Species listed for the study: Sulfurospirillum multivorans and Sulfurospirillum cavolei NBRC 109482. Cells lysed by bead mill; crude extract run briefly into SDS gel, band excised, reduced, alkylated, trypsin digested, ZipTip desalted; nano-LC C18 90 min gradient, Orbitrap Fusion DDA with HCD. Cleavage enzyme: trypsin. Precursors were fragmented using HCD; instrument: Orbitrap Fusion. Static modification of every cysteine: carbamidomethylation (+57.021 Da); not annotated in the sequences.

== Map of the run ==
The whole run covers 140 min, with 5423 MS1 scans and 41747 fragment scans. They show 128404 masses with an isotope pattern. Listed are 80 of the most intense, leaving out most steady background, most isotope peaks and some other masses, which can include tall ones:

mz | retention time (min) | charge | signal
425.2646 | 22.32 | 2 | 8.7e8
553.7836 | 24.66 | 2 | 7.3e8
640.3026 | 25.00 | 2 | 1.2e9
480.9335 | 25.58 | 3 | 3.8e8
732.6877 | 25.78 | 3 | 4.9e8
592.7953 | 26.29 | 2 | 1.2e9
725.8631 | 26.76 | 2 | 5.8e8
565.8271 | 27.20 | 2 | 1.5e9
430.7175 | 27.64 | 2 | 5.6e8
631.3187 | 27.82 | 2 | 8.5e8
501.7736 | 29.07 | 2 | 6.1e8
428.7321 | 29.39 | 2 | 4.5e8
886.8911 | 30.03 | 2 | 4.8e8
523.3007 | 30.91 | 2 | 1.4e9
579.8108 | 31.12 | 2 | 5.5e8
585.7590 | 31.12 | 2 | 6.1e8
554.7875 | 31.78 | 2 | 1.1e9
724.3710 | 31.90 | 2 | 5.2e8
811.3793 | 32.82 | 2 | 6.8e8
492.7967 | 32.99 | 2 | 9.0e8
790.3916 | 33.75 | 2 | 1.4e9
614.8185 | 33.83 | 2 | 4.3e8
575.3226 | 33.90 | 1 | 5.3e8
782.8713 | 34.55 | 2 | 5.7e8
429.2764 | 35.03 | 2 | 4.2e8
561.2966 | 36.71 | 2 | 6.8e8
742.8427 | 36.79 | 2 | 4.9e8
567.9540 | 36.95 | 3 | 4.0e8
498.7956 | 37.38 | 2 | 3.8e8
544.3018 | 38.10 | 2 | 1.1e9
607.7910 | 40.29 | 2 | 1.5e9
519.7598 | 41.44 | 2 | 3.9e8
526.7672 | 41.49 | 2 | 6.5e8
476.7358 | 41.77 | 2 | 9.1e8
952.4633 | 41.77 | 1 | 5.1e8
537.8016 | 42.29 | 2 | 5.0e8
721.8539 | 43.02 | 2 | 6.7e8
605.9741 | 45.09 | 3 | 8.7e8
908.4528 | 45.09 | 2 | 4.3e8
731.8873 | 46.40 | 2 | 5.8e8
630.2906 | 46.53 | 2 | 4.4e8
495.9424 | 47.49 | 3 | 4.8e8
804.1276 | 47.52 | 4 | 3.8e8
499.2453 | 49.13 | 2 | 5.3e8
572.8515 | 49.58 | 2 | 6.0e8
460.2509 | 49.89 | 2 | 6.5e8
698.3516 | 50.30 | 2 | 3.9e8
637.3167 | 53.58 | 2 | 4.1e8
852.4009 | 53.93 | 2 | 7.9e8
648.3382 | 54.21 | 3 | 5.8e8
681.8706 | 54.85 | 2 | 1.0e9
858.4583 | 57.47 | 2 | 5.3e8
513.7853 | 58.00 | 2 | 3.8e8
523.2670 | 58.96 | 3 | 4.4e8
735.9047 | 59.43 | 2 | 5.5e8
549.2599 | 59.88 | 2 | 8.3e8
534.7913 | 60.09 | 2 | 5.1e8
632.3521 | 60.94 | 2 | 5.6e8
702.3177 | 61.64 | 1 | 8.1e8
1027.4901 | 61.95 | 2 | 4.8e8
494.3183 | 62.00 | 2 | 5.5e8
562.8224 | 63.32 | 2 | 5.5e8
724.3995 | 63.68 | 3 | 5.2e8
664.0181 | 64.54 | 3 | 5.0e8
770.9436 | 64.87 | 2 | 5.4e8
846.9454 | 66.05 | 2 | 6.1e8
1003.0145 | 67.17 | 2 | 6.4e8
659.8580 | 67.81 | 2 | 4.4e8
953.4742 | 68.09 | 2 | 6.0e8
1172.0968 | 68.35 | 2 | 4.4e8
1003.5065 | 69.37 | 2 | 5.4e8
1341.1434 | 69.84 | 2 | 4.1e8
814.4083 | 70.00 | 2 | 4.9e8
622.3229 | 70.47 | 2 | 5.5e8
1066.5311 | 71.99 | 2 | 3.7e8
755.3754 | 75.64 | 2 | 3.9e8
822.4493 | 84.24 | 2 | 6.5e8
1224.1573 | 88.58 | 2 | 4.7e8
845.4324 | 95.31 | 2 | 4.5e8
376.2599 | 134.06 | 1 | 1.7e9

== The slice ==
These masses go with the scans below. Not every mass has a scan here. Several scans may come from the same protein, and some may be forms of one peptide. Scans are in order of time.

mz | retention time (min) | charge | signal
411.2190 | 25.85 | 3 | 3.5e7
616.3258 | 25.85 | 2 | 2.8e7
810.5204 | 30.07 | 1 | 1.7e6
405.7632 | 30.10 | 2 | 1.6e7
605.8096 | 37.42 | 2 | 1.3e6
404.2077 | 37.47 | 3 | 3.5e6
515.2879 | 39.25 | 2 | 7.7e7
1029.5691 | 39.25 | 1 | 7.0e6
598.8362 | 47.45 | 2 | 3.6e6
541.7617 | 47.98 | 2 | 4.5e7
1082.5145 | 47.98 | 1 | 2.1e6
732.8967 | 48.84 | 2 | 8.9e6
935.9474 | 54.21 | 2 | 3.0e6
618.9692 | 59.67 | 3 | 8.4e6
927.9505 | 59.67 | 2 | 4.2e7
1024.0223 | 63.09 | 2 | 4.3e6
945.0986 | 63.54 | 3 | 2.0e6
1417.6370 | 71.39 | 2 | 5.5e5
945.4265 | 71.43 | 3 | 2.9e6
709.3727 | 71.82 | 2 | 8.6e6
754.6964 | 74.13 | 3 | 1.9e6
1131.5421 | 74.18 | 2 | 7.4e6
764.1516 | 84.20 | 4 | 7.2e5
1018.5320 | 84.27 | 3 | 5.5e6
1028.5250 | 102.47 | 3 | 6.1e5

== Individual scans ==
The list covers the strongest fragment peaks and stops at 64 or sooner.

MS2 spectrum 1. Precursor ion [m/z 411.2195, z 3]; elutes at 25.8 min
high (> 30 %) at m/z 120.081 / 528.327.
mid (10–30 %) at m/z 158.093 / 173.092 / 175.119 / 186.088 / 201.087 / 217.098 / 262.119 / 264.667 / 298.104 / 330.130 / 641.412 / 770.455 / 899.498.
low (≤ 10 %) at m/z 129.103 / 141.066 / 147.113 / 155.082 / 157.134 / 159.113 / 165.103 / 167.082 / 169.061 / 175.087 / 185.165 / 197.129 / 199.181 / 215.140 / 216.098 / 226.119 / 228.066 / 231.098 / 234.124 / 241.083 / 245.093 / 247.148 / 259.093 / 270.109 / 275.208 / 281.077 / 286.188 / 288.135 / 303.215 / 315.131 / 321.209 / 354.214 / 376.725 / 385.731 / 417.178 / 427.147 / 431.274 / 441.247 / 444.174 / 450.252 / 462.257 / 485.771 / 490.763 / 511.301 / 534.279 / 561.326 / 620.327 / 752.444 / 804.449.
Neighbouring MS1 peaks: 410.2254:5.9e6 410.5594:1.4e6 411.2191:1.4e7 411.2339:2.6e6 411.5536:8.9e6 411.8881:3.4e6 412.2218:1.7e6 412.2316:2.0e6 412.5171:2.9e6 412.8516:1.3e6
Candidates, best first: {"FNAEELPQKR": "confident"}
Protein: Membrane protease subunit, stomatin/prohibitin-like protein (SMUL_0240, A0AA86AKG7)
Annotated peaks: 120.081 -> imm. F, 158.093 -> y1-NH3, 173.092 -> internal AE-CO, 175.119 -> y1, 186.088 -> internal NA, 201.087 -> internal AE, 226.119 -> internal PQ, 231.098 -> internal EE-CO, 234.124 -> a2, 241.083 -> internal EE-H2O, 245.093 -> b2-NH3, 259.093 -> internal EE, 262.119 -> b2, 264.667 -> y4++, 286.188 -> y2-NH3, 303.215 -> y2, 315.131 -> internal NAE, 321.209 -> y5++, 330.130 -> internal AEE, 354.214 -> internal PQK, 376.725 -> y6-H2O++, 385.731 -> y6++, 431.274 -> y3, 441.247 -> y7-H2O++, 444.174 -> internal NAEE, 450.252 -> y7++, 485.771 -> y8++, 511.301 -> y4-NH3, 528.327 -> y4, 534.279 -> y9-NH3++, 641.412 -> y5, 752.444 -> y6-H2O, 770.455 -> y6, 899.498 -> y7

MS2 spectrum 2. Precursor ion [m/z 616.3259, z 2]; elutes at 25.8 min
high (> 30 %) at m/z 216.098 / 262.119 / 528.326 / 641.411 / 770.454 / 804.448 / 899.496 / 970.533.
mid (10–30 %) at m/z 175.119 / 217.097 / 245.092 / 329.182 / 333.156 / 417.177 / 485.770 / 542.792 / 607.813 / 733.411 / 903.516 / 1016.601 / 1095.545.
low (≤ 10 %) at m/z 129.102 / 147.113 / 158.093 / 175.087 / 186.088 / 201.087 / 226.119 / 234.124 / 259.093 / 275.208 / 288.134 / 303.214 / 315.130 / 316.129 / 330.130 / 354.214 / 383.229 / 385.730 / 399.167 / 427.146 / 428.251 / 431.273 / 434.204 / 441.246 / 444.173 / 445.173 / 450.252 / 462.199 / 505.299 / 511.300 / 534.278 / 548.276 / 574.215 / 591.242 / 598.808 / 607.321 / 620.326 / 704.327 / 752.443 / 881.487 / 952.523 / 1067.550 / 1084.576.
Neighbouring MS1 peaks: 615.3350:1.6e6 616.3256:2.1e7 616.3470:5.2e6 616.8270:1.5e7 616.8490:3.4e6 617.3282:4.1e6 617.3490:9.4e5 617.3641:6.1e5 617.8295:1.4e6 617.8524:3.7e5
The same neutral mass as scan 1, in a different charge state and at about the same time. The peaks in common include scan 1's y3, y4, y5, y6, y6++, y7, y7++ and y8++.
Candidates, best first: {"FNAEELPQKR": "confident"}
Protein: Membrane protease subunit, stomatin/prohibitin-like protein (SMUL_0240, A0AA86AKG7)
Annotated peaks: 158.093 -> y1-NH3, 175.119 -> y1, 186.088 -> internal NA, 201.087 -> internal AE, 226.119 -> internal PQ, 234.124 -> a2, 245.092 -> b2-NH3, 259.093 -> internal EE, 262.119 -> b2, 303.214 -> y2, 315.130 -> internal NAE, 316.129 -> b3-NH3, 330.130 -> internal AEE, 333.156 -> b3, 354.214 -> internal PQK, 385.730 -> y6++, 431.273 -> y3, 434.204 -> a4, 441.246 -> y7-H2O++, 444.173 -> internal NAEE, 445.173 -> b4-NH3, 450.252 -> y7++, 462.199 -> b4, 485.770 -> y8++, 511.300 -> y4-NH3, 528.326 -> y4, 534.278 -> y9-NH3++, 542.792 -> y9++, 574.215 -> b5-NH3, 591.242 -> b5, 607.321 -> p-H2O++, 607.813 -> p-NH3++, 641.411 -> y5, 704.327 -> b6, 752.443 -> y6-H2O, 770.454 -> y6, 881.487 -> y7-H2O, 899.496 -> y7, 952.523 -> y8-H2O, 970.533 -> y8, 1067.550 -> y9-NH3, 1084.576 -> y9

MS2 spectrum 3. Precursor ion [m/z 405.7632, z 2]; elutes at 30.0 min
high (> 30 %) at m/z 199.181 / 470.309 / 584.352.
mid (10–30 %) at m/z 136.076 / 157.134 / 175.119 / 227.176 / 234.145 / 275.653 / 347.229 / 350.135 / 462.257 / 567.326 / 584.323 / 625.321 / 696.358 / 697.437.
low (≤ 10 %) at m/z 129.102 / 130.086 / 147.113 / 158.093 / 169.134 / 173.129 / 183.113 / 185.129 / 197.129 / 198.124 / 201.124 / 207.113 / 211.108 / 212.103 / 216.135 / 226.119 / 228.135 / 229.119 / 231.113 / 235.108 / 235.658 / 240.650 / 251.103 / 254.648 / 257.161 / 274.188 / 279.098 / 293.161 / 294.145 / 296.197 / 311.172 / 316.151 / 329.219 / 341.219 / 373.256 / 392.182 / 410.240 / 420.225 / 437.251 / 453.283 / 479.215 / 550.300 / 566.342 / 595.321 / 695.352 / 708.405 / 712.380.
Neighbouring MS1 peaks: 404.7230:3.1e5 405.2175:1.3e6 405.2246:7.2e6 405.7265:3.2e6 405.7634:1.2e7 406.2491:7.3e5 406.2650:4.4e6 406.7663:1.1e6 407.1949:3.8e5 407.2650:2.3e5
Candidates, best first: {"IINPVVR": "confident"}
Protein: Membrane protease subunit, stomatin/prohibitin-like protein (SMUL_0240, A0AA86AKG7)
Annotated peaks: 158.093 -> y1-NH3, 169.134 -> internal PV-CO, 175.119 -> y1, 197.129 -> internal PV, 199.181 -> a2, 212.103 -> internal NP, 227.176 -> b2, 228.135 -> internal IN, 235.658 -> y4++, 257.161 -> y2-NH3, 274.188 -> y2, 296.197 -> internal PVV, 311.172 -> internal NPV, 341.219 -> b3, 373.256 -> y3, 410.240 -> internal NPVV, 453.283 -> y4-NH3, 470.309 -> y4, 567.326 -> y5-NH3, 584.352 -> y5, 697.437 -> y6

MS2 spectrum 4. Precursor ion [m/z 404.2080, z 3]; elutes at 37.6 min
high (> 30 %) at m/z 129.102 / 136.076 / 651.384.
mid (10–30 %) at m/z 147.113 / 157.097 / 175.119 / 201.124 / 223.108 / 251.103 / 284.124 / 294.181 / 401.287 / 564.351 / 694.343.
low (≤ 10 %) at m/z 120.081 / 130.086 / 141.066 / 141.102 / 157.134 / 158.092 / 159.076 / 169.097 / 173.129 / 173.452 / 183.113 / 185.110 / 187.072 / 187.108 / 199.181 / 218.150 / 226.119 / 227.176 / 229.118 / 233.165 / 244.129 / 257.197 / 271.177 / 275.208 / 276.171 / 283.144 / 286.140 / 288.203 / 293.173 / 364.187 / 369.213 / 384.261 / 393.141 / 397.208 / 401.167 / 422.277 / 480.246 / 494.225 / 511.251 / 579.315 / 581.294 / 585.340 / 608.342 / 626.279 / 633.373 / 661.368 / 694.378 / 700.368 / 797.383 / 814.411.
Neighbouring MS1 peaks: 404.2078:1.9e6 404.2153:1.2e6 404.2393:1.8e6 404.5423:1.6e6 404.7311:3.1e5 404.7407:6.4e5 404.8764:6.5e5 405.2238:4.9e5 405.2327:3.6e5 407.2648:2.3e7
Candidates, best first: {"PADLNDYFKK": "confident"}
Protein: Membrane protease subunit, stomatin/prohibitin-like protein (SMUL_0240, A0AA86AKG7)
Annotated peaks: 120.081 -> imm. F, 129.102 -> y1-H2O, 130.086 -> y1-NH3, 136.076 -> imm. Y, 141.102 -> a2, 147.113 -> y1, 169.097 -> b2, 257.197 -> y2-H2O, 275.208 -> y2, 284.124 -> b3, 293.173 -> y4++, 369.213 -> a4, 393.141 -> internal NDY, 397.208 -> b4, 422.277 -> y3, 494.225 -> b5-NH3, 511.251 -> b5, 585.340 -> y4, 626.279 -> b6, 700.368 -> y5, 797.383 -> y6-NH3, 814.411 -> y6
Probably mixed in: GVSYLLR, 2+, precursor 404.24. Ions: 157.097 -> b2, 175.119 -> y1, 244.129 -> b3, 288.203 -> y2, 401.287 -> y3, 564.351 -> y4, 651.384 -> y5

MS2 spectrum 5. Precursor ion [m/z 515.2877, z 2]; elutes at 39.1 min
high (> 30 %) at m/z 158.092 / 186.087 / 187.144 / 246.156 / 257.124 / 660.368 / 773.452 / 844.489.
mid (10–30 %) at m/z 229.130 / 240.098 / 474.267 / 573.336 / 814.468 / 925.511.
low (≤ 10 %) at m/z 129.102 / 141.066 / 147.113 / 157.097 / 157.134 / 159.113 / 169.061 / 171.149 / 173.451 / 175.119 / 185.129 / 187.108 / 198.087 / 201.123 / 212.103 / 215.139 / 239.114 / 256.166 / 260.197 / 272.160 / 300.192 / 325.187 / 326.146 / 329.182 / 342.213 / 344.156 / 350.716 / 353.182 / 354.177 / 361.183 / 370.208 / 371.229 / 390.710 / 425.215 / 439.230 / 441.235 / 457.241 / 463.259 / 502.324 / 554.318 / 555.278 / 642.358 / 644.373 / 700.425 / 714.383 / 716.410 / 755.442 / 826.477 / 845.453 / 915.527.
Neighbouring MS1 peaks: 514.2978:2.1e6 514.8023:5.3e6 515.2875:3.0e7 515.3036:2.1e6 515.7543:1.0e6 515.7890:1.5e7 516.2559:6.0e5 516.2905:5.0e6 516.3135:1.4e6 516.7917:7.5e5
Candidates, best first: {"NAAISVLDAR": "confident"}
Protein: Membrane protease subunit, stomatin/prohibitin-like protein (SMUL_0240, A0AA86AKG7)
Annotated peaks: 157.134 -> internal AI-CO, 158.092 -> a2, 159.113 -> internal SV-CO, 169.061 -> b2-NH3, 175.119 -> y1, 185.129 -> internal AI, 186.087 -> b2, 187.108 -> internal SV, 201.123 -> internal IS, 229.130 -> a3, 239.114 -> b3-H2O, 240.098 -> b3-NH3, 246.156 -> y2, 256.166 -> internal AAI, 257.124 -> b3, 272.160 -> internal AIS, 300.192 -> internal ISV, 342.213 -> a4, 344.156 -> y3-NH3, 353.182 -> b4-NH3, 361.183 -> y3, 370.208 -> b4, 371.229 -> internal AISV, 439.230 -> b5-H2O, 457.241 -> b5, 474.267 -> y4, 573.336 -> y5, 642.358 -> y6-H2O, 660.368 -> y6, 755.442 -> y7-H2O, 773.452 -> y7, 826.477 -> y8-H2O, 844.489 -> y8, 915.527 -> y9
Probably mixed in: TINPTLEIK, 2+, precursor 514.80. Ions: 147.113 -> y1, 215.139 -> b2, 260.197 -> y2, 329.182 -> b3, 502.324 -> y4, 700.425 -> y6, 814.468 -> y7

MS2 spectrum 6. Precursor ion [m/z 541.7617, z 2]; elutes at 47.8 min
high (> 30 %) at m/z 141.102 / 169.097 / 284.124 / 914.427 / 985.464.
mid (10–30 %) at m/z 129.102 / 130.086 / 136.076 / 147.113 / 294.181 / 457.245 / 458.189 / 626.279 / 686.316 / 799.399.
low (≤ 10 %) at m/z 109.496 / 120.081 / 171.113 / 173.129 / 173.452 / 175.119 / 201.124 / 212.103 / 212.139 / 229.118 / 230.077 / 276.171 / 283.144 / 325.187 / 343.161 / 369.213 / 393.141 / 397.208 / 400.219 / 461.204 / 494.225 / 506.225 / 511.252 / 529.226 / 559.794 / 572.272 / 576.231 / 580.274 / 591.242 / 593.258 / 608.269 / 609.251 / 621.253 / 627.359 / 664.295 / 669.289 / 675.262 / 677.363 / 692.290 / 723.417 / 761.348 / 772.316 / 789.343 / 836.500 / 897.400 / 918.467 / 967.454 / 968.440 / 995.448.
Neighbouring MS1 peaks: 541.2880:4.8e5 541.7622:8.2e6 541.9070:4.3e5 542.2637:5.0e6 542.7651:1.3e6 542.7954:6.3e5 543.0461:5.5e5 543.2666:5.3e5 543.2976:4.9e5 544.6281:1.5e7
Relative to scan 4, the neutral mass is about 128.09 Da lighter. The peaks in common include scan 4's b2, b3, b4, b5, b6 and y1. Shifted by that mass: scan 4's y3 to 294.181 (y2 here), y4 to 457.245 (y3 here), y5 to 572.272 (y4 here), y6 to 686.316 (y5 here).
Candidates, best first: {"PADLNDYFK": "confident"}
Protein: Membrane protease subunit, stomatin/prohibitin-like protein (SMUL_0240, A0AA86AKG7)
Annotated peaks: 120.081 -> imm. F, 129.102 -> y1-H2O, 130.086 -> y1-NH3, 136.076 -> imm. Y, 141.102 -> a2, 147.113 -> y1, 169.097 -> b2, 201.124 -> internal DL-CO, 229.118 -> internal DL, 230.077 -> internal ND, 276.171 -> y2-H2O, 284.124 -> b3, 294.181 -> y2, 343.161 -> internal DLN, 369.213 -> a4, 393.141 -> internal NDY, 397.208 -> b4, 457.245 -> y3, 458.189 -> internal DLND, 494.225 -> b5-NH3, 506.225 -> internal LNDY, 511.252 -> b5, 572.272 -> y4, 608.269 -> b6-H2O, 609.251 -> b6-NH3, 626.279 -> b6, 669.289 -> y5-NH3, 686.316 -> y5, 761.348 -> a7, 772.316 -> b7-NH3, 789.343 -> b7, 799.399 -> y6, 897.400 -> y7-NH3, 914.427 -> y7, 967.454 -> y8-H2O, 968.440 -> y8-NH3, 985.464 -> y8

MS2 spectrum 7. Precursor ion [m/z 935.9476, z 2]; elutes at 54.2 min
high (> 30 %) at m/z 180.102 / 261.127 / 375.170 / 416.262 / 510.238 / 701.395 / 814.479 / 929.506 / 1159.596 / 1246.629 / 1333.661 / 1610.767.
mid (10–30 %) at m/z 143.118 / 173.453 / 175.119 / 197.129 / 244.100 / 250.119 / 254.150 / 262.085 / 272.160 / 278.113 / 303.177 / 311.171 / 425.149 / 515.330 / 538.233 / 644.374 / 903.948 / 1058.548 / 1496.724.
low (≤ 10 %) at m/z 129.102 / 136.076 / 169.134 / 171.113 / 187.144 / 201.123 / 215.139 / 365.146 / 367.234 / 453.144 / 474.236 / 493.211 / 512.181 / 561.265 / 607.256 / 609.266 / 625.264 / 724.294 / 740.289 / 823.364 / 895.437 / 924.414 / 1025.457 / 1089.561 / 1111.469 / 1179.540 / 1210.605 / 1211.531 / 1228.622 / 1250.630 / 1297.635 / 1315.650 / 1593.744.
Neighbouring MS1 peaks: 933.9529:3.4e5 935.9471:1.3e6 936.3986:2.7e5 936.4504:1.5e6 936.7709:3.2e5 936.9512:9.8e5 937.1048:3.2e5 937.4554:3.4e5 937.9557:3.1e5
Candidates, best first: {"IM(+15.99)NYSSTEDLGEVLQR": "confident"}
Protein: Membrane protease subunit, stomatin/prohibitin-like protein (SMUL_0240, A0AA86AKG7)
Annotated peaks: 136.076 -> imm. Y, 143.118 -> internal LG-CO, 171.113 -> internal LG, 175.119 -> y1, 197.129 -> b2-CH4SO, 250.119 -> internal NY-CO, 261.127 -> b2, 262.085 -> internal M(+15.99)N, 278.113 -> internal NY, 303.177 -> y2, 311.171 -> b3-CH4SO, 365.146 -> internal NYS, 375.170 -> b3, 416.262 -> y3, 425.149 -> internal M(+15.99)NY, 474.236 -> b4-CH4SO, 510.238 -> a4, 512.181 -> internal M(+15.99)NYS, 515.330 -> y4, 538.233 -> b4, 561.265 -> b5-CH4SO, 607.256 -> b5-H2O, 625.264 -> b5, 644.374 -> y5, 701.395 -> y6, 814.479 -> y7, 903.948 -> p-CH4SO++, 929.506 -> y8, 1058.548 -> y9, 1159.596 -> y10, 1228.622 -> y11-H2O, 1246.629 -> y11, 1315.650 -> y12-H2O, 1333.661 -> y12, 1496.724 -> y13, 1593.744 -> y14-NH3, 1610.767 -> y14

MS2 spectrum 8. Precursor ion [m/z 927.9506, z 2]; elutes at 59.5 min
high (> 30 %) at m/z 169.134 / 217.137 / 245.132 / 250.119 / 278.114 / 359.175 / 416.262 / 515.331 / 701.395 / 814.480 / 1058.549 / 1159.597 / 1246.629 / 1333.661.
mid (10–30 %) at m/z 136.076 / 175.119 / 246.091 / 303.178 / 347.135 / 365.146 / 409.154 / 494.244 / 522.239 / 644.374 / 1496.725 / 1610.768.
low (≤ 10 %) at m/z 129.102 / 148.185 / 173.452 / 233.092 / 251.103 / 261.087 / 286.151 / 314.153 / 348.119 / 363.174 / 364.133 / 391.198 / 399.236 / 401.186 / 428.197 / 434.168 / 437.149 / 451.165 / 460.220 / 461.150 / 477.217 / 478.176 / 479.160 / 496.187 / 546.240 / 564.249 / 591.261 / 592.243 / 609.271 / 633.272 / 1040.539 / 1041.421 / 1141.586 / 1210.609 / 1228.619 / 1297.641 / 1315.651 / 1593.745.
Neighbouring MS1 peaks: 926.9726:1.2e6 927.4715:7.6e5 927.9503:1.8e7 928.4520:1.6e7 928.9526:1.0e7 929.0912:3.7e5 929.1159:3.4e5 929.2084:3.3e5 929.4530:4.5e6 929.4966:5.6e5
Relative to scan 7, the neutral mass is about 15.99 Da lighter. Shared peaks include scan 7's y6, y7, y9, y10, y11, y12, y13 and y14. Shifted by that mass: that scan's b2 to 245.132, b3 to 359.175, b4 to 522.239, b5 to 609.271.
Candidates, best first: {"IMNYSSTEDLGEVLQR": "confident"}
Protein: Membrane protease subunit, stomatin/prohibitin-like protein (SMUL_0240, A0AA86AKG7)
Annotated peaks: 136.076 -> imm. Y, 175.119 -> y1, 217.137 -> a2, 233.092 -> internal YS-H2O, 245.132 -> b2, 246.091 -> internal MN, 250.119 -> internal NY-CO, 251.103 -> internal YS, 278.114 -> internal NY, 286.151 -> y2-NH3, 303.178 -> y2, 347.135 -> internal NYS-H2O, 359.175 -> b3, 365.146 -> internal NYS, 399.236 -> y3-NH3, 409.154 -> internal MNY, 416.262 -> y3, 494.244 -> a4, 496.187 -> internal MNYS, 515.331 -> y4, 522.239 -> b4, 591.261 -> b5-H2O, 592.243 -> b5-NH3, 609.271 -> b5, 644.374 -> y5, 701.395 -> y6, 814.480 -> y7, 1040.539 -> y9-H2O, 1041.421 -> b9, 1058.549 -> y9, 1141.586 -> y10-H2O, 1159.597 -> y10, 1228.619 -> y11-H2O, 1246.629 -> y11, 1315.651 -> y12-H2O, 1333.661 -> y12, 1496.725 -> y13, 1593.745 -> y14-NH3, 1610.768 -> y14

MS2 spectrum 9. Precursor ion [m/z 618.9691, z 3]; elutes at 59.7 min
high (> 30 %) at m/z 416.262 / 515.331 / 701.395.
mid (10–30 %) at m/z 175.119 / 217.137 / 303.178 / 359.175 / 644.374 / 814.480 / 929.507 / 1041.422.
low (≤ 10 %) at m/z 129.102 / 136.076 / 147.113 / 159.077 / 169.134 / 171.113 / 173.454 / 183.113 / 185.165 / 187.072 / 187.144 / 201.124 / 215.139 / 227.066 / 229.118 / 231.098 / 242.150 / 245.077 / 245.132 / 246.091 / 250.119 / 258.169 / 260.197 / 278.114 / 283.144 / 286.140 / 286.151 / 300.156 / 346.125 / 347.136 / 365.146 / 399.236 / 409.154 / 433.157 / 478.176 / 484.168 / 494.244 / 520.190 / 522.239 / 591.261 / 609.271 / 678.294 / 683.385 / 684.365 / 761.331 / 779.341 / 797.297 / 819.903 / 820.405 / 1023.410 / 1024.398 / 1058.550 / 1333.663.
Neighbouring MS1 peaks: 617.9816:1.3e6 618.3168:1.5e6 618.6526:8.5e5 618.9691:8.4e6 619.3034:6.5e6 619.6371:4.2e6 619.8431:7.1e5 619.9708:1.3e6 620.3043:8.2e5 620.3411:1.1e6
The same neutral mass as scan 8, in a different charge state and at about the same time. The peaks in common include scan 8's y2, y3, y4, y5, y6, y7, y9 and y12.
Candidates, best first: {"IMNYSSTEDLGEVLQR": "confident"}
Protein: Membrane protease subunit, stomatin/prohibitin-like protein (SMUL_0240, A0AA86AKG7)
Annotated peaks: 136.076 -> imm. Y, 159.077 -> internal GE-CO, 171.113 -> internal LG, 175.119 -> y1, 187.072 -> internal GE, 201.124 -> internal DL-CO, 217.137 -> a2, 227.066 -> internal ED-H2O, 229.118 -> internal DL, 231.098 -> internal TE, 242.150 -> internal LQ, 245.077 -> internal ED, 245.132 -> b2, 246.091 -> internal MN, 250.119 -> internal NY-CO, 258.169 -> y4++, 278.114 -> internal NY, 286.140 -> internal DLG, 286.151 -> y2-NH3, 300.156 -> internal LGE, 303.178 -> y2, 346.125 -> internal TED, 347.136 -> internal NYS-H2O, 359.175 -> b3, 365.146 -> internal NYS, 399.236 -> y3-NH3, 409.154 -> internal MNY, 416.262 -> y3, 433.157 -> internal STED, 494.244 -> a4, 515.331 -> y4, 522.239 -> b4, 591.261 -> b5-H2O, 609.271 -> b5, 644.374 -> y5, 678.294 -> b6-H2O, 683.385 -> y6-H2O, 684.365 -> y6-NH3, 701.395 -> y6, 779.341 -> b7-H2O, 814.480 -> y7, 929.507 -> y8, 1023.410 -> b9-H2O, 1024.398 -> b9-NH3, 1041.422 -> b9, 1058.550 -> y9, 1333.663 -> y12

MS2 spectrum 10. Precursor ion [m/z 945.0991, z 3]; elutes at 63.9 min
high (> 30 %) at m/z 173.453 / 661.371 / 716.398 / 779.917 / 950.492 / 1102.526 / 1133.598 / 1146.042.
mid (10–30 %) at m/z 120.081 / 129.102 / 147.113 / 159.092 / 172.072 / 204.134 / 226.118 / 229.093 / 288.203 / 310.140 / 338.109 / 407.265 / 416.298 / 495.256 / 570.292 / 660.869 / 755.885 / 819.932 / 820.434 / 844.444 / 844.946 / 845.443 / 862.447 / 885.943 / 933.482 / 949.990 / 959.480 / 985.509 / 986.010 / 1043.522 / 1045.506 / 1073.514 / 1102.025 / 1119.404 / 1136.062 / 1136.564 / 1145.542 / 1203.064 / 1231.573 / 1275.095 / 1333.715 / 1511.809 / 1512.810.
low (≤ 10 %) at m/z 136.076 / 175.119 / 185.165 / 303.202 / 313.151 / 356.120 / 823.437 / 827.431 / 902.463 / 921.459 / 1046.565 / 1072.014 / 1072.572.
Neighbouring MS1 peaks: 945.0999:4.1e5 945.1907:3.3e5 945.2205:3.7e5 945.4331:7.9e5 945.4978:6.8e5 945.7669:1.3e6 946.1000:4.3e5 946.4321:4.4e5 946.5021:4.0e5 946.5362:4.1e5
Candidates, best first: {"NGGGSGNSGGGDNDNRTPFNIEPPDFLK": "probable"}
Protein: Membrane protease subunit, stomatin/prohibitin-like protein (SMUL_0240, A0AA86AKG7)
Annotated peaks: 120.081 -> imm. F, 129.102 -> y1-H2O, 147.113 -> y1, 172.072 -> b2, 204.134 -> y3++, 229.093 -> b3, 310.140 -> internal PPD, 356.120 -> b5-NH3, 407.265 -> y3, 570.292 -> internal PPDFL, 716.398 -> y6, 827.431 -> y7-H2O, 844.444 -> y14++, 844.946 -> y14++ 13C, 845.443 -> y7, 1072.572 -> y9, 1073.514 -> y19++, 1102.025 -> y20++, 1102.526 -> y20++ 13C, 1145.542 -> y21++, 1146.042 -> y21++ 13C

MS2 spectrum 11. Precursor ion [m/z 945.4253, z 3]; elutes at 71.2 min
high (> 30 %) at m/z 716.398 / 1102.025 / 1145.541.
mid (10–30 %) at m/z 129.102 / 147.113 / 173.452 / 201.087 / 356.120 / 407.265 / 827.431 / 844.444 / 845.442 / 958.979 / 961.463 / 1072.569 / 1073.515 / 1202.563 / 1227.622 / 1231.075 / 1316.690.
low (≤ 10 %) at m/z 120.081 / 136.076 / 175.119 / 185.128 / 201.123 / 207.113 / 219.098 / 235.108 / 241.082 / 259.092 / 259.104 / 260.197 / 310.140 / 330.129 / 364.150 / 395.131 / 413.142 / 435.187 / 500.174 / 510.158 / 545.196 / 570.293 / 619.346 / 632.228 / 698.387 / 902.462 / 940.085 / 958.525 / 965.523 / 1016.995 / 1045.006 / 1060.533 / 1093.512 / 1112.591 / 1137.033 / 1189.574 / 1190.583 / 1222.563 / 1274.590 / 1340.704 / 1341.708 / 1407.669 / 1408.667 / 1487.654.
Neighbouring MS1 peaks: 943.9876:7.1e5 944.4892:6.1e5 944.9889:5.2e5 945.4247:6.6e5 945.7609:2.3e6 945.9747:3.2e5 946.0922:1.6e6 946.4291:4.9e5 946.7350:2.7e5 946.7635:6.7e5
Against scan 10, this peptide measures about 0.98 Da heavier. The peaks in common include that scan's y3, y6, y7, y9, y14++, y19++, y20++ and y21++.
Candidates, best first: {"N(+0.98)GGGSGNSGGGDNDNRTPFNIEPPDFLK": "confident"}
Protein: Membrane protease subunit, stomatin/prohibitin-like protein (SMUL_0240, A0AA86AKG7)
Annotated peaks: 120.081 -> imm. F, 129.102 -> y1-H2O, 147.113 -> y1, 259.104 -> internal SGN, 260.197 -> y2, 310.140 -> internal PPD, 356.120 -> b5-H2O, 407.265 -> y3, 413.142 -> b6-H2O, 545.196 -> b7, 570.293 -> internal PPDFL, 619.346 -> y5, 632.228 -> b8, 698.387 -> y6-H2O, 716.398 -> y6, 827.431 -> y7-H2O, 844.444 -> y14++, 845.442 -> y7, 958.525 -> y8, 958.979 -> y16++, 1045.006 -> y18++, 1072.569 -> y9, 1073.515 -> y19++, 1093.512 -> y20-NH3++, 1102.025 -> y20++, 1137.033 -> y21-NH3++, 1145.541 -> y21++, 1202.563 -> y22++, 1222.563 -> y23-NH3++, 1231.075 -> y23++, 1274.590 -> y24++, 1316.690 -> y11

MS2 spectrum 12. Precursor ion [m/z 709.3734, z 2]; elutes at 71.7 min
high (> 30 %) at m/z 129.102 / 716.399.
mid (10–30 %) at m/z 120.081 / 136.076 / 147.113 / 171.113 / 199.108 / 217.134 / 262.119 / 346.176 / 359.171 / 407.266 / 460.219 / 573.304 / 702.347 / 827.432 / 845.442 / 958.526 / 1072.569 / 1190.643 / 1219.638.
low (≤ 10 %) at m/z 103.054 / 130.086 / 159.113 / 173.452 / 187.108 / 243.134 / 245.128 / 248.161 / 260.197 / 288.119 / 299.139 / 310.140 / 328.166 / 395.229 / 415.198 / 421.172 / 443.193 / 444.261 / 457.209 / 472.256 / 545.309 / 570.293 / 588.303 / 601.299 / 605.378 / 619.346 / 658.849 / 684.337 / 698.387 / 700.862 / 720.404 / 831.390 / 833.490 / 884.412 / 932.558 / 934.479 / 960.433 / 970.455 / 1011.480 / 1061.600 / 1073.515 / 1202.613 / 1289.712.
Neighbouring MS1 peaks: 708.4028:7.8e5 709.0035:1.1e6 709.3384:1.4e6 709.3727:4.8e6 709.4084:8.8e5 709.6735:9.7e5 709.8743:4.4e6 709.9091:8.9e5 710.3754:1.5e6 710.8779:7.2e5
Against scan 10, this peptide measures about 1415.54 Da lighter. Recurring here: scan 10's y1, y3, y6, y7 and y9.
Candidates, best first: {"TPFNIEPPDFLK": "confident"}
Protein: Membrane protease subunit, stomatin/prohibitin-like protein (SMUL_0240, A0AA86AKG7)
Annotated peaks: 120.081 -> imm. F, 129.102 -> y1-H2O, 130.086 -> y1-NH3, 147.113 -> y1, 171.113 -> a2, 199.108 -> b2, 217.134 -> internal PF-CO, 243.134 -> internal IE, 245.128 -> internal PF, 260.197 -> y2, 262.119 -> internal FN, 310.140 -> internal PPD, 328.166 -> b3-H2O, 346.176 -> b3, 359.171 -> internal PFN, 407.266 -> y3, 443.193 -> b4-NH3, 457.209 -> internal PPDF, 460.219 -> b4, 472.256 -> internal PFNI, 545.309 -> a5, 570.293 -> internal PPDFL, 573.304 -> b5, 601.299 -> internal PFNIE, 619.346 -> y5, 658.849 -> y11++, 684.337 -> b6-H2O, 698.387 -> y6-H2O, 700.862 -> p-NH3++, 702.347 -> b6, 716.399 -> y6, 827.432 -> y7-H2O, 845.442 -> y7, 958.526 -> y8, 1011.480 -> b9, 1072.569 -> y9, 1202.613 -> y10-NH3, 1219.638 -> y10

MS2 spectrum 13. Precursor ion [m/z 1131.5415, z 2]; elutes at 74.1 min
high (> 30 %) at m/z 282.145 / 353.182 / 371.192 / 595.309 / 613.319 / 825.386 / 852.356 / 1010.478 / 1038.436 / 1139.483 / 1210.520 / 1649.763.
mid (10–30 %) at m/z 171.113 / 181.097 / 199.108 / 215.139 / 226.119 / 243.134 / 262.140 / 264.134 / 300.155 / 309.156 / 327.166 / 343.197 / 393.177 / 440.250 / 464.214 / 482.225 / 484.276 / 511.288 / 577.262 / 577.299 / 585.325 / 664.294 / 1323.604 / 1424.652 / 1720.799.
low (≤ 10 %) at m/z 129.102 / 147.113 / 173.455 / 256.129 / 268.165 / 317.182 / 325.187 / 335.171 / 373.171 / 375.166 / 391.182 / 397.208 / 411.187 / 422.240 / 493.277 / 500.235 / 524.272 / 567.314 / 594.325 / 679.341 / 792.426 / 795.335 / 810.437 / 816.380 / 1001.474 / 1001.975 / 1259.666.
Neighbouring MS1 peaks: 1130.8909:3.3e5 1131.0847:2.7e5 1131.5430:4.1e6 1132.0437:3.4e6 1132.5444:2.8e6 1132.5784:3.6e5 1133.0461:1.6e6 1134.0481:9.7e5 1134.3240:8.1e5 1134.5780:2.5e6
Candidates, best first: {"LEPTTAPQTIATWGMSWEDK": "confident"}
Protein: Membrane protease subunit, stomatin/prohibitin-like protein (SMUL_0240, A0AA86AKG7)
Annotated peaks: 129.102 -> y1-H2O, 147.113 -> y1, 171.113 -> internal PT-CO, 181.097 -> internal PT-H2O, 199.108 -> internal PT, 215.139 -> a2, 226.119 -> internal PQ, 243.134 -> b2, 262.140 -> y2, 282.145 -> internal PTT-H2O, 300.155 -> internal PTT, 309.156 -> internal PQT-H2O, 325.187 -> internal QTI-H2O, 327.166 -> internal PQT, 343.197 -> internal QTI, 371.192 -> internal PTTA, 373.171 -> y3-H2O, 391.182 -> y3, 440.250 -> internal PQTI, 511.288 -> internal PQTIA, 524.272 -> b5-H2O, 577.262 -> y4, 585.325 -> a6, 595.309 -> b6-H2O, 613.319 -> b6, 664.294 -> y5, 795.335 -> y6, 816.380 -> y14-H2O++, 825.386 -> y14++, 852.356 -> y7, 1001.474 -> y18-H2O++, 1001.975 -> y18-H2O++ 13C, 1010.478 -> y18++, 1038.436 -> y8, 1139.483 -> y9, 1210.520 -> y10, 1323.604 -> y11, 1424.652 -> y12, 1649.763 -> y14, 1720.799 -> y15

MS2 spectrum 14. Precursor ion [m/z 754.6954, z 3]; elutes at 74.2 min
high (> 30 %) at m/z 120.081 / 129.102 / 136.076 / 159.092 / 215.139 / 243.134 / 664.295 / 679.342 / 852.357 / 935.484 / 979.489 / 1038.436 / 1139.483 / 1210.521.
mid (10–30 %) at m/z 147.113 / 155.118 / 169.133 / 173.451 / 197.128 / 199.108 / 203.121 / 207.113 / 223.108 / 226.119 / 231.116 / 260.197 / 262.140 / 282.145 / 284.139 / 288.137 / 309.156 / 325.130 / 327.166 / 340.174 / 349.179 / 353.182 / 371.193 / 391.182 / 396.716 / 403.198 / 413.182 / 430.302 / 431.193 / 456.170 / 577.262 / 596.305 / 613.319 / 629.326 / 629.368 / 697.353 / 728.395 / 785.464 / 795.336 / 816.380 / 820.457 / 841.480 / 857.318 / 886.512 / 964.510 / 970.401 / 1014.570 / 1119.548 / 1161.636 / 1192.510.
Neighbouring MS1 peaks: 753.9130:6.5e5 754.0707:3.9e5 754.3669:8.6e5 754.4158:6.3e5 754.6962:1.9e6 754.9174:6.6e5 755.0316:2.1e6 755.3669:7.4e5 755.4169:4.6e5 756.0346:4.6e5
The same neutral mass as scan 13, at another charge and at about the same time. Recurring here: scan 13's y3, y4, y5, y6, y7, y8, y9 and y10.
Candidates, best first: {"LEPTTAPQTIATWGMSWEDK": "confident"}
Protein: Membrane protease subunit, stomatin/prohibitin-like protein (SMUL_0240, A0AA86AKG7)
Annotated peaks: 129.102 -> y1-H2O, 147.113 -> y1, 159.092 -> imm. W, 215.139 -> a2, 243.134 -> b2, 262.140 -> y2, 309.156 -> internal PQT-H2O, 327.166 -> internal PQT, 371.193 -> internal PTTA, 391.182 -> y3, 577.262 -> y4, 596.305 -> internal PTTAPQ, 613.319 -> b6, 664.295 -> y5, 795.336 -> y6, 816.380 -> y14-H2O++, 852.357 -> y7, 1038.436 -> y8, 1139.483 -> y9, 1192.510 -> y10-H2O, 1210.521 -> y10

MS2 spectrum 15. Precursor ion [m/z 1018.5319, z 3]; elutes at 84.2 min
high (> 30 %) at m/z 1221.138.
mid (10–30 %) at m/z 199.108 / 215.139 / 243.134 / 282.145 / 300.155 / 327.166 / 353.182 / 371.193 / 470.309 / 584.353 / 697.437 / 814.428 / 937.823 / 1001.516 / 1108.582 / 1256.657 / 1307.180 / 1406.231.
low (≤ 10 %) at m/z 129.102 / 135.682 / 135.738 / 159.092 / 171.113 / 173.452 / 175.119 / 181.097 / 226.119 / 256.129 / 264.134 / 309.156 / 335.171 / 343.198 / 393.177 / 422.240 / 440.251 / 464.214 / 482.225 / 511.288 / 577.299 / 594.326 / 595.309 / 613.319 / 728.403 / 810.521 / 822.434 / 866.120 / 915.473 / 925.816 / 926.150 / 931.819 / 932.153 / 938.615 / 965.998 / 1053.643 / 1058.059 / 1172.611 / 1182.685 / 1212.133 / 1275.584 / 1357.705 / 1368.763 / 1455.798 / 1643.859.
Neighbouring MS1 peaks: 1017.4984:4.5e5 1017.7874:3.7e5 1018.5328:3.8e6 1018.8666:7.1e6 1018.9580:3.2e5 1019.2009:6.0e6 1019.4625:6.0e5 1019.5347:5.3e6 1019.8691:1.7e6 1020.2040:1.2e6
Against scan 13, the neutral mass is about 791.51 Da heavier. The peaks in common include scan 13's b2 and b6. Moved by the same mass: scan 13's y1 to 938.615 (y8 here), y2 to 1053.643 (y9 here), y3 to 1182.685 (y10 here), y4 to 1368.763 (y11 here), y5 to 1455.798 (y12 here).
Candidates, best first: {"LEPTTAPQTIATWGMSWEDKIINPVVR": "confident"}
Protein: Membrane protease subunit, stomatin/prohibitin-like protein (SMUL_0240, A0AA86AKG7)
Annotated peaks: 159.092 -> imm. W, 171.113 -> internal PT-CO, 175.119 -> y1, 181.097 -> internal PT-H2O, 199.108 -> internal PT, 215.139 -> a2, 226.119 -> internal PQ, 243.134 -> b2, 282.145 -> internal PTT-H2O, 300.155 -> internal PTT, 309.156 -> internal PQT-H2O, 327.166 -> internal PQT, 343.198 -> internal QTI, 371.193 -> internal PTTA, 440.251 -> internal PQTI, 470.309 -> y4, 511.288 -> internal PQTIA, 584.353 -> y5, 595.309 -> b6-H2O, 613.319 -> b6, 697.437 -> y6, 728.403 -> y12++, 810.521 -> y7, 822.434 -> y14++, 915.473 -> y15++, 937.823 -> y25+++, 938.615 -> y8, 965.998 -> y16++, 1001.516 -> y17++, 1053.643 -> y9, 1058.059 -> y18++, 1108.582 -> y19++, 1172.611 -> y20++, 1182.685 -> y10, 1212.133 -> y21-H2O++, 1221.138 -> y21++, 1256.657 -> y22++, 1307.180 -> y23++, 1357.705 -> y24++, 1368.763 -> y11, 1406.231 -> y25++, 1455.798 -> y12, 1643.859 -> y14

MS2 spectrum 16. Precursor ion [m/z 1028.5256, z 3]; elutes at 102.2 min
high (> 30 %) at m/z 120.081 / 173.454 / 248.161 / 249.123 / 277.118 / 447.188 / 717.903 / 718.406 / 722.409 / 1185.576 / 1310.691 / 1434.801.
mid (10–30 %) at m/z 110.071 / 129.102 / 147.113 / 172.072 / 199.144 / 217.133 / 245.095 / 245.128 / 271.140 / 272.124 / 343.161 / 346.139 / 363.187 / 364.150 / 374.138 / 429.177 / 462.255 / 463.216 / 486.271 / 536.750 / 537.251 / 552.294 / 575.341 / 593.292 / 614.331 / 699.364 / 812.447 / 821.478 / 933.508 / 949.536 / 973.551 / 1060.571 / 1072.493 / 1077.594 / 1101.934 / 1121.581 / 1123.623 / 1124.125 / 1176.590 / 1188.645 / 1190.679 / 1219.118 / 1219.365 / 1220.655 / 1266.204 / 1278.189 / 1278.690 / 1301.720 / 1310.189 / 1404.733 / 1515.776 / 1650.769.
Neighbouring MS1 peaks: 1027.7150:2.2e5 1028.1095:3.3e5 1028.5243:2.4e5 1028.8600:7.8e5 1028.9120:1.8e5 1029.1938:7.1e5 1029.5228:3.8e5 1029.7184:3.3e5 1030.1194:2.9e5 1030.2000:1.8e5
Candidates, best first: {"FESTPM(+15.99)EPGFHLFIPFIQQVFIVDTK": "confident"}
Protein: Membrane protease subunit, stomatin/prohibitin-like protein (SMUL_0240, A0AA86AKG7)
Annotated peaks: 110.071 -> imm. H, 120.081 -> imm. F, 129.102 -> y1-H2O, 147.113 -> y1, 217.133 -> internal PF-CO, 245.095 -> internal PM(+15.99), 245.128 -> internal PF, 248.161 -> y2, 249.123 -> a2, 277.118 -> b2, 346.139 -> b3-H2O, 363.187 -> y3, 364.150 -> b3, 374.138 -> internal PM(+15.99)E, 447.188 -> b4-H2O, 462.255 -> y4, 486.271 -> internal PFIQ, 552.294 -> internal PGFHL, 575.341 -> y5, 614.331 -> internal PFIQQ, 699.364 -> internal PGFHLF, 717.903 -> y12++, 718.406 -> y12++ 13C, 722.409 -> y6, 821.478 -> y7, 949.536 -> y8, 1060.571 -> y9-NH3, 1077.594 -> y9, 1123.623 -> y19++, 1124.125 -> y19++ 13C, 1190.679 -> y10, 1278.189 -> y22-CH4SO++, 1278.690 -> y22-CH4SO++ 13C, 1310.189 -> y22++, 1310.691 -> y22++ 13C, 1434.801 -> y12

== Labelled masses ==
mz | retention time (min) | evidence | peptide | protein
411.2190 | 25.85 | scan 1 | FNAEELPQKR | Membrane protease subunit, stomatin/prohibitin-like protein (A0AA86AKG7)
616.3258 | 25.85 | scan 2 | FNAEELPQKR | Membrane protease subunit, stomatin/prohibitin-like protein (A0AA86AKG7)
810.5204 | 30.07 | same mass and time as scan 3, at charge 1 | IINPVVR | Membrane protease subunit, stomatin/prohibitin-like protein (A0AA86AKG7)
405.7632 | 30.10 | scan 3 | IINPVVR | Membrane protease subunit, stomatin/prohibitin-like protein (A0AA86AKG7)
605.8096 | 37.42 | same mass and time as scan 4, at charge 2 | PADLNDYFKK | Membrane protease subunit, stomatin/prohibitin-like protein (A0AA86AKG7)
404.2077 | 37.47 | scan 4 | PADLNDYFKK | Membrane protease subunit, stomatin/prohibitin-like protein (A0AA86AKG7)
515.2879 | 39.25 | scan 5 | NAAISVLDAR | Membrane protease subunit, stomatin/prohibitin-like protein (A0AA86AKG7)
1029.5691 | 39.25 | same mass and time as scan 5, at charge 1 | NAAISVLDAR | Membrane protease subunit, stomatin/prohibitin-like protein (A0AA86AKG7)
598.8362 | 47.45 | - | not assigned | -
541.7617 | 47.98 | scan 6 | PADLNDYFK | Membrane protease subunit, stomatin/prohibitin-like protein (A0AA86AKG7)
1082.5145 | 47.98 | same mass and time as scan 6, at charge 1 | PADLNDYFK | Membrane protease subunit, stomatin/prohibitin-like protein (A0AA86AKG7)
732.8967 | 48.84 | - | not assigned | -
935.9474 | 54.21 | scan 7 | IM(+15.99)NYSSTEDLGEVLQR | Membrane protease subunit, stomatin/prohibitin-like protein (A0AA86AKG7)
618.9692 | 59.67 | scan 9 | IMNYSSTEDLGEVLQR | Membrane protease subunit, stomatin/prohibitin-like protein (A0AA86AKG7)
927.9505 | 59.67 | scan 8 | IMNYSSTEDLGEVLQR | Membrane protease subunit, stomatin/prohibitin-like protein (A0AA86AKG7)
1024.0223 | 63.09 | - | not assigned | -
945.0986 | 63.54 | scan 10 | NGGGSGNSGGGDNDNRTPFNIEPPDFLK | Membrane protease subunit, stomatin/prohibitin-like protein (A0AA86AKG7)
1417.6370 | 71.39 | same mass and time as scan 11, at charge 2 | N(+0.98)GGGSGNSGGGDNDNRTPFNIEPPDFLK | Membrane protease subunit, stomatin/prohibitin-like protein (A0AA86AKG7)
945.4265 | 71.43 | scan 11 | N(+0.98)GGGSGNSGGGDNDNRTPFNIEPPDFLK | Membrane protease subunit, stomatin/prohibitin-like protein (A0AA86AKG7)
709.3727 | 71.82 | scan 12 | TPFNIEPPDFLK | Membrane protease subunit, stomatin/prohibitin-like protein (A0AA86AKG7)
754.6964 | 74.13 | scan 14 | LEPTTAPQTIATWGMSWEDK | Membrane protease subunit, stomatin/prohibitin-like protein (A0AA86AKG7)
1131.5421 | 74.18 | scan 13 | LEPTTAPQTIATWGMSWEDK | Membrane protease subunit, stomatin/prohibitin-like protein (A0AA86AKG7)
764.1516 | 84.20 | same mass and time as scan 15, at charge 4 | LEPTTAPQTIATWGMSWEDKIINPVVR | Membrane protease subunit, stomatin/prohibitin-like protein (A0AA86AKG7)
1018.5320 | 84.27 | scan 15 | LEPTTAPQTIATWGMSWEDKIINPVVR | Membrane protease subunit, stomatin/prohibitin-like protein (A0AA86AKG7)
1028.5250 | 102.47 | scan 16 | FESTPM(+15.99)EPGFHLFIPFIQQVFIVDTK | Membrane protease subunit, stomatin/prohibitin-like protein (A0AA86AKG7)

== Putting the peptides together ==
- Scans 1, 2, 3, 4, 5, 6, 7, 8, 9, 10, 11, 12, 13, 14, 15 and 16: 11 peptides of Membrane protease subunit, stomatin/prohibitin-like protein (SMUL_0240, A0AA86AKG7). These scans cover residues 2-11, 13-40, 82-107, 110-125, 132-141, 155-181 and 191-200 of its 364 residues.